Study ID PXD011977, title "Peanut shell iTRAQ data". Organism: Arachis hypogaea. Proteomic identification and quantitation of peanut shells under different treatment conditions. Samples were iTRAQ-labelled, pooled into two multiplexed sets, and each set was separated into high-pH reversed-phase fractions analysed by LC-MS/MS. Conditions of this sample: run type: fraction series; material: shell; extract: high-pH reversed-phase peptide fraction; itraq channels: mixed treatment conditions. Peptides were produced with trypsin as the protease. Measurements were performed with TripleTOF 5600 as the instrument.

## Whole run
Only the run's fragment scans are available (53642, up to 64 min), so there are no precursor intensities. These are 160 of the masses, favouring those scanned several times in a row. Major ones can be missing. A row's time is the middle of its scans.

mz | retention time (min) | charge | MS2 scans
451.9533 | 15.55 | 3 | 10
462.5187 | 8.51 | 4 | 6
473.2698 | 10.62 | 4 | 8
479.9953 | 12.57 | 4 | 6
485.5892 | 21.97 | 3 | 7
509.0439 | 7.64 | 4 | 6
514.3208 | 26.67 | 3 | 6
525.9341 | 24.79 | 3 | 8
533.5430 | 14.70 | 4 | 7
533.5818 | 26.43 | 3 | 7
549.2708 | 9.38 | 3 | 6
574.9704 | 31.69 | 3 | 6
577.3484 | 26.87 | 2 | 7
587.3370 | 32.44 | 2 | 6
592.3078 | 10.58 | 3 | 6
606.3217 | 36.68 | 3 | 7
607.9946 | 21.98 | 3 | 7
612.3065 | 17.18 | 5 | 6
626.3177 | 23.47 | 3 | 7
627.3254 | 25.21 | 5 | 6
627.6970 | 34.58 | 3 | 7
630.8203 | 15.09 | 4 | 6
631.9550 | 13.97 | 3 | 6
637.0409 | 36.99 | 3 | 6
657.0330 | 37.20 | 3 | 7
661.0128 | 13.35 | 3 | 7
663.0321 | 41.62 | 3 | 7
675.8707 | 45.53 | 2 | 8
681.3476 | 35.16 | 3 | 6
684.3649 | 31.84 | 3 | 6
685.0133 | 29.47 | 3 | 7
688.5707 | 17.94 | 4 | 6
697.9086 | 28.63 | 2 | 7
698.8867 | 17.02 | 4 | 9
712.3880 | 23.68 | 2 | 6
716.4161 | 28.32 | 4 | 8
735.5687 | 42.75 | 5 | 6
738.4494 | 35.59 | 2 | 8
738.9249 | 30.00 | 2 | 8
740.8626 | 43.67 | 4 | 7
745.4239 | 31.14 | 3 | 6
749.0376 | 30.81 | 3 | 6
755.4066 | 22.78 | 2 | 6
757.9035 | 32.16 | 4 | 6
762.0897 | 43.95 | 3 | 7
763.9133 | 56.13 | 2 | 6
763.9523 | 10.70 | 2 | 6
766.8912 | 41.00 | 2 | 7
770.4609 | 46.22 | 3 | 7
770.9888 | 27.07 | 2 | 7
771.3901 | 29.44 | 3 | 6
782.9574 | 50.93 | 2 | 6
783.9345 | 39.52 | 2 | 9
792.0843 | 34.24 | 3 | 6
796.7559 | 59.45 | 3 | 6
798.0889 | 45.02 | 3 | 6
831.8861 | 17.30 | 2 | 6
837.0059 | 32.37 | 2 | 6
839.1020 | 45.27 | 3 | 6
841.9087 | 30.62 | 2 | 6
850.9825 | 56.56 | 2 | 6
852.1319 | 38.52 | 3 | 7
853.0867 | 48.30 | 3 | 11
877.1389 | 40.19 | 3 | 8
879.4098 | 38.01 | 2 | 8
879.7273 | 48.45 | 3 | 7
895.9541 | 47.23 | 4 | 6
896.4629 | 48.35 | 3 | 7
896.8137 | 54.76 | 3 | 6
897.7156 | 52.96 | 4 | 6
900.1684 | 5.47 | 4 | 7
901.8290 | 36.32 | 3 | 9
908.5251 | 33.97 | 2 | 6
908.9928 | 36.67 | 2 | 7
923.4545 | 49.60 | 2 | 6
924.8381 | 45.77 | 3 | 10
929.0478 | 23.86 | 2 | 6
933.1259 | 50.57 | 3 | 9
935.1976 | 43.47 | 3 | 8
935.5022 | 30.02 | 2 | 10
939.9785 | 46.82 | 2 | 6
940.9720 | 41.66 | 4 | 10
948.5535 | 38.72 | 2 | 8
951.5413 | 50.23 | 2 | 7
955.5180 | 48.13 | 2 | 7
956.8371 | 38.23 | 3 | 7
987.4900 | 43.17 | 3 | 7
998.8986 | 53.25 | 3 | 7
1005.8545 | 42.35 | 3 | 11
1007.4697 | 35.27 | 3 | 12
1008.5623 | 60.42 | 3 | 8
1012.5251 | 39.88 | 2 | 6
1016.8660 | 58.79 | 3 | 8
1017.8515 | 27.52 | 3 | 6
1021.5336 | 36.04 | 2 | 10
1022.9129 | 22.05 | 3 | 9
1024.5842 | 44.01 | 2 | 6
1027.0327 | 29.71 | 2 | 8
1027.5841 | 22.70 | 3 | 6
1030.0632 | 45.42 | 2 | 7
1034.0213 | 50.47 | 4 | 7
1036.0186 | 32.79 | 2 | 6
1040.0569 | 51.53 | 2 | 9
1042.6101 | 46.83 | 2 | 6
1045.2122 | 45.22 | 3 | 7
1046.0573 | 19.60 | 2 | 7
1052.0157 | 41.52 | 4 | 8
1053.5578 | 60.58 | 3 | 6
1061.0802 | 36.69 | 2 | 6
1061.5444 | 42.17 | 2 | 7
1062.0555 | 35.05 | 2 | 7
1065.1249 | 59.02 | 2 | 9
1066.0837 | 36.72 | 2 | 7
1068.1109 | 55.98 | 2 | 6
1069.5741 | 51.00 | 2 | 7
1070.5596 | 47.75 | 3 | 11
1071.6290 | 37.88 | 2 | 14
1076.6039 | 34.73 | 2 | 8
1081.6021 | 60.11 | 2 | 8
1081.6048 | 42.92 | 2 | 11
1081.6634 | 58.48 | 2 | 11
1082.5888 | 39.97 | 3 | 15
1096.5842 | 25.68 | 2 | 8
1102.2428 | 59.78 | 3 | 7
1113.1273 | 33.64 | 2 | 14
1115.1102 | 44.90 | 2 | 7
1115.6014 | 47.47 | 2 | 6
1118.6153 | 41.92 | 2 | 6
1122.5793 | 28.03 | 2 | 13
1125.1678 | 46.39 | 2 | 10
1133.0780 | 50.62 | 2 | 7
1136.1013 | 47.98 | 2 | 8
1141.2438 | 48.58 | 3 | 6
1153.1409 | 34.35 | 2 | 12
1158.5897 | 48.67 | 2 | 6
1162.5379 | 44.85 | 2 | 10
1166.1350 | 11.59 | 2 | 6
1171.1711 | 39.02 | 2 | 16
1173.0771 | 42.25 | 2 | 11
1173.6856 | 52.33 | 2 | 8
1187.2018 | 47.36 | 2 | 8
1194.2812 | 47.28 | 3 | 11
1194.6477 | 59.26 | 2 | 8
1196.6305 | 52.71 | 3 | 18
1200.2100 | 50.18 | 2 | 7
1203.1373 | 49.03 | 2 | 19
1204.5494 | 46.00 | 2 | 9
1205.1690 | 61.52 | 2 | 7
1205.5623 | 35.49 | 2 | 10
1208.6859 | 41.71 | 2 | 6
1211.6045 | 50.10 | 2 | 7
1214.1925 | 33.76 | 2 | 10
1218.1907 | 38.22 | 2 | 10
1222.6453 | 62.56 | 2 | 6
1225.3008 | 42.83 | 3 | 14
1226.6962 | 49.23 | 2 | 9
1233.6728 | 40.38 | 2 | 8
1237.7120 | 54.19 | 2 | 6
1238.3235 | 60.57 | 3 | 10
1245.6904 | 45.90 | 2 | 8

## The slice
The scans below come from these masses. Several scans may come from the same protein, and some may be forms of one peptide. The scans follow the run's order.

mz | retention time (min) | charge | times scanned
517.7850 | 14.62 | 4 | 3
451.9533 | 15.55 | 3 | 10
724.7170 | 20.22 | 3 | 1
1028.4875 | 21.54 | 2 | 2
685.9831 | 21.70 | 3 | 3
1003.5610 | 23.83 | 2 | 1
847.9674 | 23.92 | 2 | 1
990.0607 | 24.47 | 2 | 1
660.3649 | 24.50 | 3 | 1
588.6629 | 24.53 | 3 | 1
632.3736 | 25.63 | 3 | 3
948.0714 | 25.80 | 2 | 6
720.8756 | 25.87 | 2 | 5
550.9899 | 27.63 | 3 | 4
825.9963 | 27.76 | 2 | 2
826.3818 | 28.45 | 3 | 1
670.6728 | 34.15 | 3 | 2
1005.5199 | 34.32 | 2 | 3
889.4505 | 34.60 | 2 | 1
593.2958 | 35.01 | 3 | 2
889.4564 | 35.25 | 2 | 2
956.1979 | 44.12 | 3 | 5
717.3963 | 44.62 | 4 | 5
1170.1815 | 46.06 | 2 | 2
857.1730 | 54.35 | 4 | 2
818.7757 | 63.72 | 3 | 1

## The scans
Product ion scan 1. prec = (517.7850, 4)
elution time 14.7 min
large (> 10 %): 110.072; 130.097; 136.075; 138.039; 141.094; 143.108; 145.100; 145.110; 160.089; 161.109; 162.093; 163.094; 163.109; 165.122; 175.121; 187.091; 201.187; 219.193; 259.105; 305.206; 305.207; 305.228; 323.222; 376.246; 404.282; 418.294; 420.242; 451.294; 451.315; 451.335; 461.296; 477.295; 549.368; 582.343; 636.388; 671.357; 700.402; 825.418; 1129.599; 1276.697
Matched peaks: y1 (451.32), y5++ (420.24), b4 (825.42), Y immonium (136.08)
Likeliest peptide: [+304.2054]-MPEYRTFSVSDK[+304.2054] [35%]
Source protein: SWIM-type domain-containing protein (Ahy_B01g053140, A0A445AR51), if the peptide is right

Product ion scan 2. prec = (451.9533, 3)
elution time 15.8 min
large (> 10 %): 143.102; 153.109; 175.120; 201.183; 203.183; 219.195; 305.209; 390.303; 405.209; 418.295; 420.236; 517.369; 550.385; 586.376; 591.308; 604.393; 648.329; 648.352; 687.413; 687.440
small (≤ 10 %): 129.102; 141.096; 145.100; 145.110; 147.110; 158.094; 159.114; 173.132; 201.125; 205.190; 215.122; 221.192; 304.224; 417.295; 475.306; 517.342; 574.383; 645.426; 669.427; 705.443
Matched peaks: no assignments
Likeliest peptide: not identified

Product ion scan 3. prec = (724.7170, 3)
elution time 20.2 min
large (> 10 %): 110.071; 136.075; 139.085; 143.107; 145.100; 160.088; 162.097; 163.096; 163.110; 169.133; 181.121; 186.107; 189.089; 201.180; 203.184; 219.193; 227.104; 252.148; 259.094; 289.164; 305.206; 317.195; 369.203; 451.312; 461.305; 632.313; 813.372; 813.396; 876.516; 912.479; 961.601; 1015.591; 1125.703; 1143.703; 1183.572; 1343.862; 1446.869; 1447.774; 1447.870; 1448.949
Matched peaks: y1 (451.31), y5 (876.52), b4 (813.40), b5 (912.48), b8 (1183.57), y3-NH3++ (317.20), b3-H2O (632.31), Y immonium (136.08)
Likeliest peptide: [+304.2054]-EESYVVGDLPEAQK[+304.2054] [90%]
Source protein: Patellin-3 (Ahy_A03g015856, A0A445E1H1)

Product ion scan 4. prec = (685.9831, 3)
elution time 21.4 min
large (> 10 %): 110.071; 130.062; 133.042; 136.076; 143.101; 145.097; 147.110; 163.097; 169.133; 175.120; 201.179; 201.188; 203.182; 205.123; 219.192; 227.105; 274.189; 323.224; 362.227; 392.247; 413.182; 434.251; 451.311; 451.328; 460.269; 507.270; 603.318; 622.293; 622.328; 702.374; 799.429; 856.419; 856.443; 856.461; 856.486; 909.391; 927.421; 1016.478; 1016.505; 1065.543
Matched peaks: y1 (175.12), y2 (274.19), y5 (603.32), y6 (702.37), y7 (799.43), y8 (856.46), y9 (1016.48), b1 (392.25), b2 (507.27), b3 (622.29), b6 (927.42), b6-H2O (909.39), C(cam) immonium (133.04)
Likeliest peptide: [+304.2054]-SDDMSSLC[+57.0215]GPVVDDVR [99%]
Source protein: DUF642 domain-containing protein (Ahy_B10g100449, A0A444WWS2)

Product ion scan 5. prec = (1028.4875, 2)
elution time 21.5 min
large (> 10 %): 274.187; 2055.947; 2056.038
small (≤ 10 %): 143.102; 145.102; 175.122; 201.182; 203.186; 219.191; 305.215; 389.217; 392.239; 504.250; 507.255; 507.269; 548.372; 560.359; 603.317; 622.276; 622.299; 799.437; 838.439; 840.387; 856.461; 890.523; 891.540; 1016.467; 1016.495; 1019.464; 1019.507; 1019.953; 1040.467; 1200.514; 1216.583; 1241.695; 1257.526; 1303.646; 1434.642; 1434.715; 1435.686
Same neutral mass as scan 4, in a different charge state and at about the same time. Shared peaks include scan 4's b2, b3, y1, y2, y5, y7, y8 and y9.
Matched peaks: y1 (175.12), y2 (274.19), y3 (389.22), y4 (504.25), y5 (603.32), y7 (799.44), y8 (856.46), y9 (1016.50), y11 (1216.58), y12 (1303.65), b1 (392.24), b2 (507.27), b3 (622.30), b5 (840.39), b7 (1040.47), b8 (1200.51), b9 (1257.53), y8-H2O (838.44), b11-H2O (1435.69), prec-H2O++ (1019.46), prec-NH3++ (1019.95), intact tag (305.22)
Likeliest peptide: [+304.2054]-SDDMSSLC[+57.0215]GPVVDDVR [99%]
Source protein: DUF642 domain-containing protein (Ahy_B10g100449, A0A444WWS2)

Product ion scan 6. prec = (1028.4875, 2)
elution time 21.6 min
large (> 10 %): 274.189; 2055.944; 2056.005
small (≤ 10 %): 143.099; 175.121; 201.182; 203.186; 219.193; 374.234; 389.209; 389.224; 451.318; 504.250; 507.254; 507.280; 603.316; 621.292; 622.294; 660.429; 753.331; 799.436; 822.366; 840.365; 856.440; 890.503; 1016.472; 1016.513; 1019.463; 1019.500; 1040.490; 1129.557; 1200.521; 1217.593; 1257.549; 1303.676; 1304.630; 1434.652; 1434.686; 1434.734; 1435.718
Same precursor as scan 5 and at about the same time. The peaks in common include that scan's b8, b9, y1, y2, y3, y4, y5 and y7.
Matched peaks: y1 (175.12), y2 (274.19), y3 (389.21), y4 (504.25), y5 (603.32), y7 (799.44), y8 (856.44), y9 (1016.47), y10 (1129.56), y13 (1434.69), b2 (507.28), b3 (622.29), b4 (753.33), b5 (840.37), b7 (1040.49), b8 (1200.52), b9 (1257.55), b5-H2O (822.37), prec-H2O++ (1019.46)
Likeliest peptide: [+304.2054]-SDDMSSLC[+57.0215]GPVVDDVR [99%]
Source protein: DUF642 domain-containing protein (Ahy_B10g100449, A0A444WWS2)

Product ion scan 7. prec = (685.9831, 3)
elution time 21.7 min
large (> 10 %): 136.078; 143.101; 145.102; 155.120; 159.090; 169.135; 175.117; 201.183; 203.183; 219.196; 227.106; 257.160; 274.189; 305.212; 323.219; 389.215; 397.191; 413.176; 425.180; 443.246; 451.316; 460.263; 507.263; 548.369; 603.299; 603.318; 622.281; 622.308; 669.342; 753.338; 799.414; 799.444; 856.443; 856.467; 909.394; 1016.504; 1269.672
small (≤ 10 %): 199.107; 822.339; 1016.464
Same precursor as scan 4 and at about the same time. Shared peaks include scan 4's b2, b3, y1, y2, y5, y7, y8 and y9.
Matched peaks: y1 (175.12), y2 (274.19), y3 (389.22), y5 (603.32), y7 (799.44), y8 (856.44), y9 (1016.46), b2 (507.26), b3 (622.31), b4 (753.34), y2-NH3 (257.16), b6-H2O (909.39), intact tag (305.21)
Likeliest peptide: [+304.2054]-SDDMSSLC[+57.0215]GPVVDDVR [99%]
Source protein: DUF642 domain-containing protein (Ahy_B10g100449, A0A444WWS2)

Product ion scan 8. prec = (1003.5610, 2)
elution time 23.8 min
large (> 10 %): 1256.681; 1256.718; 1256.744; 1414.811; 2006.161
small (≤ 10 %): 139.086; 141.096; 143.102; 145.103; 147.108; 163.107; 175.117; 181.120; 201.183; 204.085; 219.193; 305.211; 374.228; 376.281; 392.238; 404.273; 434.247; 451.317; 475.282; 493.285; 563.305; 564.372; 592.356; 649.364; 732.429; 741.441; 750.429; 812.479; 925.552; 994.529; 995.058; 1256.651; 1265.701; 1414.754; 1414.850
Matched peaks: y1 (175.12), y7 (812.48), y8 (925.55), y11 (1256.72), y13 (1414.75), b1 (392.24), b2 (493.29), b3 (592.36), b5 (750.43), b10 (1265.70), b2-H2O (475.28), b5-H2O (732.43), a3 (564.37), prec-NH3++ (995.06), intact tag (305.21)
Likeliest peptide: [+304.2054]-STVGTPAYIAPEVLQR [99%]
Source protein: non-specific serine/threonine protein kinase (Ahy_B04g069240, A0A444ZC10)

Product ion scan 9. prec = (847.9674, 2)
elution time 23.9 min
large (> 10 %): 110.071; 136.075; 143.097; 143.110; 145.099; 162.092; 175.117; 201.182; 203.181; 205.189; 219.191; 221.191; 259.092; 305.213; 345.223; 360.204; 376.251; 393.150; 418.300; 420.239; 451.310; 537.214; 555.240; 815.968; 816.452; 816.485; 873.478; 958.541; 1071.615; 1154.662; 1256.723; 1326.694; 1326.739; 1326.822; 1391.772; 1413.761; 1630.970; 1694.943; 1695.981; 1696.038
Matched peaks: y1 (175.12), y3 (345.22), y7 (816.45), y9 (958.54), y10 (1071.62), b1 (376.25), prec-CH4SO++ (815.97), prec (1694.94), intact tag (305.21)
Likeliest peptide: [+304.2054]-ATM[+15.9949]LAAQTIELGR [90%]
Source protein: Uncharacterized protein (Ahy_A01g000656, A0A445EKU2)

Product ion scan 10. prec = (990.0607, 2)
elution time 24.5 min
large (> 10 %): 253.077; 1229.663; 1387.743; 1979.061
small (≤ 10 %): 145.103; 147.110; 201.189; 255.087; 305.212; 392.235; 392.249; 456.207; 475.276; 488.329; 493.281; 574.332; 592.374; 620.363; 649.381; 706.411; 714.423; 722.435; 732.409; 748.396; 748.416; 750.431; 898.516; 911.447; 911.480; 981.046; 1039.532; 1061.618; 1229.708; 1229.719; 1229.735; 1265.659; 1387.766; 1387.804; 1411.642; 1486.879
Matched peaks: y4 (488.33), y6 (714.42), y9 (1061.62), y11 (1229.71), y13 (1387.77), b1 (392.25), b3 (592.37), b4 (649.38), b5 (750.43), b2-H2O (475.28), b5-H2O (732.41), prec-H2O++ (981.05)
Likeliest peptide: [+304.2054]-STVGTPAYIAPEVLTR [90%]
Source protein: non-specific serine/threonine protein kinase (Ahy_B07g086170, A0A444Y946)

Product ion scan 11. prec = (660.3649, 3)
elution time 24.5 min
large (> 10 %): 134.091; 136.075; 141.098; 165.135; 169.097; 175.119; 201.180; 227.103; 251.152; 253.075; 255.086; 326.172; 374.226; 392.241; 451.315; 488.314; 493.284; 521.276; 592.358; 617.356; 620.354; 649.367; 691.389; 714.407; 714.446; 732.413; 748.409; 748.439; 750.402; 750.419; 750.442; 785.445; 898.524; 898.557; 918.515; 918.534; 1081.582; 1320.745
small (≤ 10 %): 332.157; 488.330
The same neutral mass as scan 10, at another charge and at about the same time. The peaks in common include scan 10's b1, b4, b5 and y6.
Matched peaks: y1 (175.12), y4 (488.31), y5 (617.36), y6 (714.41), y7 (785.45), y8 (898.52), b1 (392.24), b2 (493.28), b3 (592.36), b4 (649.37), b5 (750.42), b7 (918.52), b8 (1081.58), b5-H2O (732.41), internal PA (169.10), internal PE (227.10), internal PAY (332.16), Y immonium (136.08)
Likeliest peptide: [+304.2054]-STVGTPAYIAPEVLTR [99%]
Source protein: non-specific serine/threonine protein kinase (Ahy_B07g086170, A0A444Y946)

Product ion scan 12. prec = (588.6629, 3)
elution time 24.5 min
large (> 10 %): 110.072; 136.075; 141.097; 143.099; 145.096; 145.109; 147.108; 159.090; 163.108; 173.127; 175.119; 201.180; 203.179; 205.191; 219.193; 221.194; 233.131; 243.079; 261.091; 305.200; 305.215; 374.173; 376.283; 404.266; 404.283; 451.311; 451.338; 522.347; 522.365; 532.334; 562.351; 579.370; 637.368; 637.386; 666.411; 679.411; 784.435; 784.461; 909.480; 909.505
Matched peaks: y1 (451.31), y2 (579.37), b1 (404.28), b2 (532.33), b3 (679.41), b5 (909.51), y2-NH3 (562.35), a1 (376.28), Y immonium (136.08)
Likeliest peptide: [+304.2054]-VQFTEYIQK[+304.2054] [99%]
Source protein: Proteasome subunit beta (Ahy_B03g065046, A0A445A0P3)

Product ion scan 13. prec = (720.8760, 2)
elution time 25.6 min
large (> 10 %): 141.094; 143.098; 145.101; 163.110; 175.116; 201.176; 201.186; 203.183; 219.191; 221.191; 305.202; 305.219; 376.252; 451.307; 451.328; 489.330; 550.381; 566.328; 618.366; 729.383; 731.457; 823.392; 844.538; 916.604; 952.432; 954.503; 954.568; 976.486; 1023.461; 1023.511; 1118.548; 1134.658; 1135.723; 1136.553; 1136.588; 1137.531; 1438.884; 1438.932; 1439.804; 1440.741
Matched peaks: y1 (175.12), y7 (823.39), y8 (952.43), y9 (1023.46), b2 (489.33), b3 (618.37), prec (1440.74)
Likeliest peptide: [+304.2054]-IAEAEATFER [90%]
Source protein: Major facilitator superfamily (MFS) profile domain-containing protein (Ahy_B05g074807, A0A444YZT5)

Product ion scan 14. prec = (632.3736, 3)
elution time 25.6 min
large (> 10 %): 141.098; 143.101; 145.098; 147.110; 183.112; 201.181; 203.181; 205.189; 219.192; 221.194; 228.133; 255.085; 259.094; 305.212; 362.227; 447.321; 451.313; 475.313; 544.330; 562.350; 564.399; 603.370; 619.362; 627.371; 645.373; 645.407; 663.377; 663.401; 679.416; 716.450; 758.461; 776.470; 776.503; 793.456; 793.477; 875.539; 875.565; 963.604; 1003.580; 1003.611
Matched peaks: y1 (451.31), y2 (564.40), y3 (679.42), y4 (793.48), b1 (362.23), b2 (475.31), b3 (562.35), b4 (663.40), b5 (776.47), b6 (875.54), b7 (1003.61), y6-NH3 (1003.58), b3-H2O (544.33), b4-H2O (645.37), b5-H2O (758.46), a2 (447.32), internal VQ (228.13)
Likeliest peptide: [+304.2054]-GISTIVQVNDLK[+304.2054] [99%]
Source protein: Patellin-3 (Ahy_A03g015856, A0A445E1H1)

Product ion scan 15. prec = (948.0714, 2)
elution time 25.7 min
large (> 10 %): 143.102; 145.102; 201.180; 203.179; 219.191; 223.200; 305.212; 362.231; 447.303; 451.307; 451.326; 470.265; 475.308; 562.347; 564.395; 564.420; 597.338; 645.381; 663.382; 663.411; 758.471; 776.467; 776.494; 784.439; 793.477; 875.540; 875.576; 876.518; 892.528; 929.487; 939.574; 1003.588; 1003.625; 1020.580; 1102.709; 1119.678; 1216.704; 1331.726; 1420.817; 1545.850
The same neutral mass as scan 14, at another charge and at about the same time. The peaks in common include scan 14's b1, b2, b3, b4, b6, b7, y2 and y4.
Matched peaks: y1 (451.33), y2 (564.40), y4 (793.48), y5 (892.53), y6 (1020.58), y7 (1119.68), y10 (1420.82), b1 (362.23), b2 (475.31), b3 (562.35), b4 (663.41), b5 (776.49), b6 (875.54), b7 (1003.63), b9 (1216.70), b10 (1331.73), y6-NH3 (1003.59), b4-H2O (645.38), b5-H2O (758.47), prec-NH3++ (939.57), intact tag (305.21)
Likeliest peptide: [+304.2054]-GISTIVQVNDLK[+304.2054] [99%]
Source protein: Patellin-3 (Ahy_A03g015856, A0A445E1H1)

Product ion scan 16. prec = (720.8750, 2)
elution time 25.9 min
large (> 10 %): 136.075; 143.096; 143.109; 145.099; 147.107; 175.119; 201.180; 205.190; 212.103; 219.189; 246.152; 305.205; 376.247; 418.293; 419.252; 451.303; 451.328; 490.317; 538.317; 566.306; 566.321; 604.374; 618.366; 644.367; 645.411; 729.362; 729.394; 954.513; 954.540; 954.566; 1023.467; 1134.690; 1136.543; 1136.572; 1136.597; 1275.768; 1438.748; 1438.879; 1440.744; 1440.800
The same precursor as scan 13 and at about the same time. Shared peaks include that scan's b3, y1 and y9.
Matched peaks: y1 (175.12), y9 (1023.47), b1 (418.29), b3 (618.37)
Likeliest peptide: [+304.2054]-IAEAEATFER [65%]
Source protein: Major facilitator superfamily (MFS) profile domain-containing protein (Ahy_B05g074807, A0A444YZT5), if the peptide is right

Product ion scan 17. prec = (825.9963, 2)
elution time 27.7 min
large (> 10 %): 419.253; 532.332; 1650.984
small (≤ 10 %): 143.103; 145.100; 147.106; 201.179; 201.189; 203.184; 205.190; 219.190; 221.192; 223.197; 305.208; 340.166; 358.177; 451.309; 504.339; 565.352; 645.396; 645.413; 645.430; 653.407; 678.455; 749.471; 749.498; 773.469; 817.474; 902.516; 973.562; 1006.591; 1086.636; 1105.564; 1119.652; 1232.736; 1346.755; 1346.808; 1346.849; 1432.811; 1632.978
Matched peaks: y1 (451.31), y2 (565.35), y3 (678.46), y4 (749.47), y6 (1006.59), y7 (1119.65), y8 (1232.74), b1 (419.25), b2 (532.33), b3 (645.43), b4 (773.47), b5 (902.52), b6 (973.56), b7 (1086.64), a2 (504.34), prec-NH3++ (817.47), prec (1650.98), intact tag (305.21)
Likeliest peptide: [+304.2054]-NLIQEALNK[+304.2054] [99%]
Source protein: Patellin-3 (Ahy_A03g015856, A0A445E1H1)

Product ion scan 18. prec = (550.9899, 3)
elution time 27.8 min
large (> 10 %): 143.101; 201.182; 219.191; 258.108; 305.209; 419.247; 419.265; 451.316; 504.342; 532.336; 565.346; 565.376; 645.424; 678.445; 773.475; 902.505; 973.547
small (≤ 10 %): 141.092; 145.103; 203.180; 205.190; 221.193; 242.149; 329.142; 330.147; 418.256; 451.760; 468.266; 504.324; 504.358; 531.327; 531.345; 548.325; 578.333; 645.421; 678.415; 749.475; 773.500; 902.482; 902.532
Same neutral mass as scan 17, in a different charge state and at about the same time. The peaks in common include that scan's b2, b3, b4, b5, b6, y1, y3 and y4.
Matched peaks: y1 (451.32), y3 (678.45), y4 (749.48), b1 (419.25), b2 (532.34), b3 (645.42), b4 (773.48), b5 (902.53), b6 (973.55), y2-NH3 (548.33), a2 (504.34), internal IQ (242.15), internal QE (258.11), internal QEA (329.14), intact tag (305.21)
Likeliest peptide: [+304.2054]-NLIQEALNK[+304.2054] [99%]
Source protein: Patellin-3 (Ahy_A03g015856, A0A445E1H1)

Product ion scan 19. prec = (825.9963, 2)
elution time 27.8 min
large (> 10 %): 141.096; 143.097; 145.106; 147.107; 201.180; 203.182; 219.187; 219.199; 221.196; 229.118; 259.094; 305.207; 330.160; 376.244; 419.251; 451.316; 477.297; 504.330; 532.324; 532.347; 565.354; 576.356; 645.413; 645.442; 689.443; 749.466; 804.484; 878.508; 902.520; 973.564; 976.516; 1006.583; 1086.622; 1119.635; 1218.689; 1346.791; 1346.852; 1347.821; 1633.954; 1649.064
Same precursor as scan 17 and at about the same time. Recurring here: that scan's b1, b5, b6, b7, y1, y2, y4 and y6.
Matched peaks: y1 (451.32), y2 (565.35), y4 (749.47), y5 (878.51), y6 (1006.58), b1 (419.25), b2 (532.35), b3 (645.41), b5 (902.52), b6 (973.56), b7 (1086.62)
Likeliest peptide: [+304.2054]-NLIQEALNK[+304.2054] [99%]
Source protein: Patellin-3 (Ahy_A03g015856, A0A445E1H1)

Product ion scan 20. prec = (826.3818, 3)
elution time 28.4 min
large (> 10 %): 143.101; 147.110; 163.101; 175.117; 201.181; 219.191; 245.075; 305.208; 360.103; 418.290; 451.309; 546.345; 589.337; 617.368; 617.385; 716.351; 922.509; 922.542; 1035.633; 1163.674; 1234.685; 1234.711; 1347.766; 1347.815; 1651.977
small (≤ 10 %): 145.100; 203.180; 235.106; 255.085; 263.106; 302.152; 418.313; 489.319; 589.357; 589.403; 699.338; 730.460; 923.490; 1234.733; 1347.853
Matched peaks: no assignments
Likeliest peptide: unknown

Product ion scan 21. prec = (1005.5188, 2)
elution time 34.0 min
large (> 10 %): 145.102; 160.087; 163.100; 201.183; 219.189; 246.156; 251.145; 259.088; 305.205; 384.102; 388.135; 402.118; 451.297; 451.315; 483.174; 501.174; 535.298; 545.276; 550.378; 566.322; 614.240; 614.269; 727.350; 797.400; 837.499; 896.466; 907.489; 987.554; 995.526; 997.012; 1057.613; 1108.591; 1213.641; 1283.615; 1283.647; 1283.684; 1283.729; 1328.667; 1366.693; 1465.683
Matched peaks: y2 (246.16), y5 (545.28), y11 (1213.64), y12 (1328.67), b2 (535.30), b4 (797.40), b5 (896.47), b6 (995.53), b9 (1366.69), prec-NH3++ (997.01)
Likeliest peptide: [+304.2054]-TEFDVVIEEVPSN[+0.9840]AR [98%]
Source protein: Ribosomal protein L7/L12 C-terminal domain-containing protein (Ahy_B10g101663, A0A444X018)

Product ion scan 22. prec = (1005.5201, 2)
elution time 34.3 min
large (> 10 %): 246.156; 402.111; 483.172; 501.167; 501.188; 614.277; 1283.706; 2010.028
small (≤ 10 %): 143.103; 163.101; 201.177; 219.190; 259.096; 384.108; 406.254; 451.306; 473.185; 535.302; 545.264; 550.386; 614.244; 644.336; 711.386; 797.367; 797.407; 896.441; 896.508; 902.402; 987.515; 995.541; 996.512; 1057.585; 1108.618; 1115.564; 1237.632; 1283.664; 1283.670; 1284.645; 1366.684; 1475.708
Same precursor as scan 21 and at about the same time. Recurring here: that scan's b2, b4, b6, b9, y2 and y5.
Matched peaks: y2 (246.16), y5 (545.26), y6 (644.34), b1 (406.25), b2 (535.30), b4 (797.41), b6 (995.54), b7 (1108.62), b9 (1366.68), prec-H2O++ (996.51), prec (2010.03)
Likeliest peptide: [+304.2054]-TEFDVVIEEVPSN[+0.9840]AR [98%]
Source protein: Ribosomal protein L7/L12 C-terminal domain-containing protein (Ahy_B10g101663, A0A444X018)

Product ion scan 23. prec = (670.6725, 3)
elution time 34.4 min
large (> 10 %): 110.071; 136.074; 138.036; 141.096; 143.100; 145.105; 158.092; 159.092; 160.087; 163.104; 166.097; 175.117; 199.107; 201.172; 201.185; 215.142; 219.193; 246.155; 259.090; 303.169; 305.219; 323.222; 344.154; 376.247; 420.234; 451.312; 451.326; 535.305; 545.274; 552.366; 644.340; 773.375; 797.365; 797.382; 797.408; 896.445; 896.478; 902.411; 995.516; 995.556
Same neutral mass as scan 21, in a different charge state and at about the same time. Recurring here: scan 21's b2, b4, b5, b6, y2 and y5.
Matched peaks: y1 (175.12), y2 (246.16), y5 (545.27), y6 (644.34), y7 (773.38), y8 (902.41), b2 (535.31), b4 (797.41), b5 (896.48), b6 (995.52), y1-NH3 (158.09), y3-NH3 (344.15), internal EE (259.09)
Likeliest peptide: [+304.2054]-TEFDVVIEEVPSN[+0.9840]AR [98%]
Source protein: Ribosomal protein L7/L12 C-terminal domain-containing protein (Ahy_B10g101663, A0A444X018)

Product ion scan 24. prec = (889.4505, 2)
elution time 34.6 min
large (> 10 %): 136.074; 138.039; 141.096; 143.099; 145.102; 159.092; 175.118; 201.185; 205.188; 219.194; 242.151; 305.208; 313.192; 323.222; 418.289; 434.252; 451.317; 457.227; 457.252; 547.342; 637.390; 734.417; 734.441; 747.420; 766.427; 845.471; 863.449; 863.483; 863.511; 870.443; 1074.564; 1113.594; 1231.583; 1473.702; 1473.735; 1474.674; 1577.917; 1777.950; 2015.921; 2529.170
Matched peaks: y1 (175.12), y7 (870.44), y10 (1231.58), b1 (434.25), b2 (547.34), Y immonium (136.07)
Likeliest peptide: [+304.2054]-ELTEMAQAVYYR [90%]
Source protein: non-specific serine/threonine protein kinase (Ahy_B04g069240, A0A444ZC10)

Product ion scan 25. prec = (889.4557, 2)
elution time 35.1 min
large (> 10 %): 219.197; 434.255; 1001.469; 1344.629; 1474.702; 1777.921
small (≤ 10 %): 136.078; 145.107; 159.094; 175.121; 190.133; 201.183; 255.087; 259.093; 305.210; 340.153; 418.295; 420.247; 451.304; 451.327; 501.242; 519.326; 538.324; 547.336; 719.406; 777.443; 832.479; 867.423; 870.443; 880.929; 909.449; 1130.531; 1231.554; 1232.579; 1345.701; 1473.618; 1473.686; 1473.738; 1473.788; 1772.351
Same precursor as scan 24 and at about the same time. Shared peaks include scan 24's b1, b2, y1 and y7.
Matched peaks: y1 (175.12), y3 (501.24), y7 (870.44), y8 (1001.47), y9 (1130.53), y10 (1231.55), b1 (434.26), b2 (547.34), b4 (777.44), prec-NH3++ (880.93), Y immonium (136.08), intact tag (305.21)
Likeliest peptide: [+304.2054]-ELTEMAQAVYYR [99%]
Source protein: non-specific serine/threonine protein kinase (Ahy_B04g069240, A0A444ZC10)

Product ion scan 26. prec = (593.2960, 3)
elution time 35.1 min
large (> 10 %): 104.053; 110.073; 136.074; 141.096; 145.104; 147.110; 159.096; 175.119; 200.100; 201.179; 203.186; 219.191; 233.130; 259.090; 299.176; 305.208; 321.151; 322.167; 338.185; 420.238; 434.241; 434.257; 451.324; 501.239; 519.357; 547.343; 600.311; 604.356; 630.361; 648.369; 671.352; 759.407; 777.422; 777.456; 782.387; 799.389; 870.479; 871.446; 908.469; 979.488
The same neutral mass as scan 24, at another charge. Recurring here: scan 24's b1, b2 and y1.
Matched peaks: y1 (175.12), y2 (338.19), y3 (501.24), y4 (600.31), y5 (671.35), b1 (434.26), b2 (547.34), b4 (777.42), b5 (908.47), b6 (979.49), y2-NH3 (321.15), y6-NH3 (782.39), b4-H2O (759.41), M immonium (104.05), Y immonium (136.07)
Likeliest peptide: [+304.2054]-ELTEMAQAVYYR [99%]
Source protein: non-specific serine/threonine protein kinase (Ahy_B04g069240, A0A444ZC10)

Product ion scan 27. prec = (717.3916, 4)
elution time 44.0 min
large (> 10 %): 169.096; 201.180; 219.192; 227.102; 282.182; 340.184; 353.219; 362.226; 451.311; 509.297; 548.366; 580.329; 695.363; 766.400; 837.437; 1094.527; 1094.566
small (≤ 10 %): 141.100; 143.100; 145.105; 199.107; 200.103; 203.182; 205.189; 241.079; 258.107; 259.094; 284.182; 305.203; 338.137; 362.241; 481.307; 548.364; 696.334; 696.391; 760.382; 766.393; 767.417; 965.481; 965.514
Matched peaks: y1 (451.31), y2 (548.37), b1 (362.24), b2 (509.30), b3 (580.33), b4 (695.36), b5 (766.40), b6 (837.44), b7 (965.51), b8 (1094.53), a2 (481.31), internal AP-CO (141.10), internal AP (169.10), internal EP-CO (199.11), internal AQ (200.10), internal EP (227.10), internal QE (258.11), internal PEL (340.18), internal APAL (353.22)
Likeliest peptide: [+304.2054]-GFADAAQEPELFTTAPALAIPK[+304.2054] [90%]
Source protein: Uncharacterized protein (Ahy_A01g000656, A0A445EKU2)

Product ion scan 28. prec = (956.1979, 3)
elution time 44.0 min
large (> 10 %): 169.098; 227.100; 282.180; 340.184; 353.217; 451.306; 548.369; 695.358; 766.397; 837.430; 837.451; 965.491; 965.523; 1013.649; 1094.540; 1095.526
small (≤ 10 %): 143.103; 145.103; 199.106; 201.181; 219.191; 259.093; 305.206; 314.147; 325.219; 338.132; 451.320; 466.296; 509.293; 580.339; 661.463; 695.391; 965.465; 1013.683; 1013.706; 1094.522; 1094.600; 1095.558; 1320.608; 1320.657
Same neutral mass as scan 27, at another charge and at about the same time. Recurring here: that scan's b2, b3, b4, b5, b6, b8, y1 and y2.
Matched peaks: y1 (451.32), y2 (548.37), y3 (661.46), y7 (1013.68), b2 (509.29), b3 (580.34), b4 (695.36), b5 (766.40), b6 (837.45), b7 (965.49), b8 (1094.54), b10 (1320.66), internal AP (169.10), internal EP-CO (199.11), internal EP (227.10), internal PAL (282.18), internal PEL (340.18), internal APAL (353.22)
Likeliest peptide: [+304.2054]-GFADAAQEPELFTTAPALAIPK[+304.2054] [99%]
Source protein: Uncharacterized protein (Ahy_A01g000656, A0A445EKU2)

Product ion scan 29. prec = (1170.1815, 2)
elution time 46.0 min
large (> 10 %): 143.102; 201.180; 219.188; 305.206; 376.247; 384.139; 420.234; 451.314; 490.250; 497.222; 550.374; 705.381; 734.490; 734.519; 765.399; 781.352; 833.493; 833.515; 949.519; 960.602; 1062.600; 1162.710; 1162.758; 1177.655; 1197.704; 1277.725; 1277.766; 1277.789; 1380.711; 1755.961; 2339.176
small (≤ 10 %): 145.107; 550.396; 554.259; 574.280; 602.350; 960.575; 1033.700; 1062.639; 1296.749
Matched peaks: y1 (451.31), y2 (550.40), y4 (734.52), y7 (1033.70), y8 (1162.76), y9 (1277.77), b1 (376.25), b3 (602.35), b4 (765.40), b6 (949.52), b7 (1062.60), b8 (1177.66)
Likeliest peptide: [+304.2054]-APEYLALN[+0.9840]ESVIALVK[+304.2054] [99%]
Source protein: DJ-1/PfpI domain-containing protein (Ahy_A03g011231, A0A445DQ50)

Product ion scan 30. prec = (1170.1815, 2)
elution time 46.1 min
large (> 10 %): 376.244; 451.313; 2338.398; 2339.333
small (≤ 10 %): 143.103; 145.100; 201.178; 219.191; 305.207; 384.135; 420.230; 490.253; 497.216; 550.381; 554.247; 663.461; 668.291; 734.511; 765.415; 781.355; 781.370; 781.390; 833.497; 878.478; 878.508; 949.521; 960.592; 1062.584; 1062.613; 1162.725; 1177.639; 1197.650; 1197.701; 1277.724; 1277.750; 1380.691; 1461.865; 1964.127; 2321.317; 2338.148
The same precursor as scan 29 and at about the same time. The peaks in common include that scan's b1, b4, b6, b7, b8, y1, y4 and y9.
Matched peaks: y1 (451.31), y2 (550.38), y3 (663.46), y4 (734.51), y8 (1162.73), y9 (1277.75), y11 (1461.87), y15 (1964.13), b1 (376.24), b4 (765.42), b5 (878.48), b6 (949.52), b7 (1062.61), b8 (1177.64), prec (2339.33)
Likeliest peptide: [+304.2054]-APEYLALN[+0.9840]ESVIALVK[+304.2054] [99%]
Source protein: DJ-1/PfpI domain-containing protein (Ahy_A03g011231, A0A445DQ50)

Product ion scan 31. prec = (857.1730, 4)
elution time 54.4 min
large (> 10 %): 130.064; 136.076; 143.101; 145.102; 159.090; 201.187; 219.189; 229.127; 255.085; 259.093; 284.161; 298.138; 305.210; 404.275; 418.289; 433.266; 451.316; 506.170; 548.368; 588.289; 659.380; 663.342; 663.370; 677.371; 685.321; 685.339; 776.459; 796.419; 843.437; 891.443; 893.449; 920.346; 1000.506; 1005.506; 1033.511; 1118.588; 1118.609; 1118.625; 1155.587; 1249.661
Matched peaks: no assignments
Likeliest peptide: no peptide assigned

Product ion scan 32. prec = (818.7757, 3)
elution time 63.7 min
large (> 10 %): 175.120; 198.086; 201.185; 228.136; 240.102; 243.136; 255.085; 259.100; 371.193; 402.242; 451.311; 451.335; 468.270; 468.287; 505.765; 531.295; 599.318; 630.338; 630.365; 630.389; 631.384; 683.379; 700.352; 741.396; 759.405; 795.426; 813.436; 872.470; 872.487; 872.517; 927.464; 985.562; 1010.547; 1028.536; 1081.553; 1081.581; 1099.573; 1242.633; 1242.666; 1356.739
Matched peaks: y1 (175.12), y4 (531.30), y5 (630.37), y6 (759.41), y7 (872.49), y8 (985.56), y10 (1242.67), b1 (468.27), b2 (599.32), b3 (700.35), b4 (813.44), b6 (1028.54), b7 (1099.57), y6-H2O (741.40), y6-H2O++ (371.19), b4-H2O (795.43), b6-H2O (1010.55), b7-H2O (1081.55), internal IN (228.14)
Likeliest peptide: [+304.2054]-YMTINTAIEQLLEVVQER [99%]
Source protein: diphthine methyl ester synthase (Ahy_A07g034660, A0A445CCF1)

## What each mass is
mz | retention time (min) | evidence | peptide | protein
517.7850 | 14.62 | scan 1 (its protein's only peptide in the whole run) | [+304.2054]-MPEYRTFSVSDK[+304.2054] (only a guess) | SWIM-type domain-containing protein (A0A445AR51), if the peptide is right (rests on one peptide)
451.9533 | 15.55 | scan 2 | unknown | -
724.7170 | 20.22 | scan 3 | [+304.2054]-EESYVVGDLPEAQK[+304.2054] | Patellin-3 (A0A445E1H1)
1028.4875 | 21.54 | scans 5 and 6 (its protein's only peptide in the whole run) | [+304.2054]-SDDMSSLC[+57.0215]GPVVDDVR | DUF642 domain-containing protein (A0A444WWS2) (rests on one peptide)
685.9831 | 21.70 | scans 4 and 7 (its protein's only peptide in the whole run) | [+304.2054]-SDDMSSLC[+57.0215]GPVVDDVR | DUF642 domain-containing protein (A0A444WWS2) (rests on one peptide)
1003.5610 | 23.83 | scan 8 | [+304.2054]-STVGTPAYIAPEVLQR | non-specific serine/threonine protein kinase (A0A444ZC10)
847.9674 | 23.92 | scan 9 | [+304.2054]-ATM[+15.9949]LAAQTIELGR | Uncharacterized protein (A0A445EKU2)
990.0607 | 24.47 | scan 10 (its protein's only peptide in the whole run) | [+304.2054]-STVGTPAYIAPEVLTR | non-specific serine/threonine protein kinase (A0A444Y946) (rests on one peptide)
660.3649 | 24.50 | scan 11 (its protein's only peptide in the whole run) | [+304.2054]-STVGTPAYIAPEVLTR | non-specific serine/threonine protein kinase (A0A444Y946) (rests on one peptide)
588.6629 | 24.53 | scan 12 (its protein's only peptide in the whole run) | [+304.2054]-VQFTEYIQK[+304.2054] | Proteasome subunit beta (A0A445A0P3) (rests on one peptide)
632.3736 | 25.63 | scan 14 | [+304.2054]-GISTIVQVNDLK[+304.2054] | Patellin-3 (A0A445E1H1)
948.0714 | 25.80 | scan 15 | [+304.2054]-GISTIVQVNDLK[+304.2054] | Patellin-3 (A0A445E1H1)
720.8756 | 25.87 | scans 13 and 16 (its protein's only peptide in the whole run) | [+304.2054]-IAEAEATFER | Major facilitator superfamily (MFS) profile domain-containing protein (A0A444YZT5) (rests on one peptide)
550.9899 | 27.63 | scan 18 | [+304.2054]-NLIQEALNK[+304.2054] | Patellin-3 (A0A445E1H1)
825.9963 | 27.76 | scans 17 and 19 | [+304.2054]-NLIQEALNK[+304.2054] | Patellin-3 (A0A445E1H1)
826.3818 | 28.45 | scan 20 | unknown | -
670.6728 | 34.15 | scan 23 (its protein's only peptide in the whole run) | [+304.2054]-TEFDVVIEEVPSN[+0.9840]AR | Ribosomal protein L7/L12 C-terminal domain-containing protein (A0A444X018) (rests on one peptide)
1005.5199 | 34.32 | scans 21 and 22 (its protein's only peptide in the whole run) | [+304.2054]-TEFDVVIEEVPSN[+0.9840]AR | Ribosomal protein L7/L12 C-terminal domain-containing protein (A0A444X018) (rests on one peptide)
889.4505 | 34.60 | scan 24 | [+304.2054]-ELTEMAQAVYYR | non-specific serine/threonine protein kinase (A0A444ZC10)
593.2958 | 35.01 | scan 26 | [+304.2054]-ELTEMAQAVYYR | non-specific serine/threonine protein kinase (A0A444ZC10)
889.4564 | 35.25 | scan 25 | [+304.2054]-ELTEMAQAVYYR | non-specific serine/threonine protein kinase (A0A444ZC10)
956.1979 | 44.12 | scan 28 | [+304.2054]-GFADAAQEPELFTTAPALAIPK[+304.2054] | Uncharacterized protein (A0A445EKU2)
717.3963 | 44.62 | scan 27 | [+304.2054]-GFADAAQEPELFTTAPALAIPK[+304.2054] | Uncharacterized protein (A0A445EKU2)
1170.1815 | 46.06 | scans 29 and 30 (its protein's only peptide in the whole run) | [+304.2054]-APEYLALN[+0.9840]ESVIALVK[+304.2054] | DJ-1/PfpI domain-containing protein (A0A445DQ50) (rests on one peptide)
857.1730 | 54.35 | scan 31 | unknown | -
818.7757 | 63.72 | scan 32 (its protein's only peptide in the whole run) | [+304.2054]-YMTINTAIEQLLEVVQER | diphthine methyl ester synthase (A0A445CCF1) (rests on one peptide)

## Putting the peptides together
- Scans 3, 14, 15, 17, 18 and 19: 3 peptides of Patellin-3 (Ahy_A03g015856, A0A445E1H1). These scans cover residues 90-103, 111-119 and 405-416 of its 622 residues.
- Scans 8, 24, 25 and 26: 2 peptides of non-specific serine/threonine protein kinase (Ahy_B04g069240, A0A444ZC10). These scans cover residues 158-173 and 267-278 of its 352 residues.
- Scans 9, 27 and 28: 2 peptides of Uncharacterized protein (Ahy_A01g000656, A0A445EKU2). These scans cover residues 98-110 and 283-304 of its 435 residues.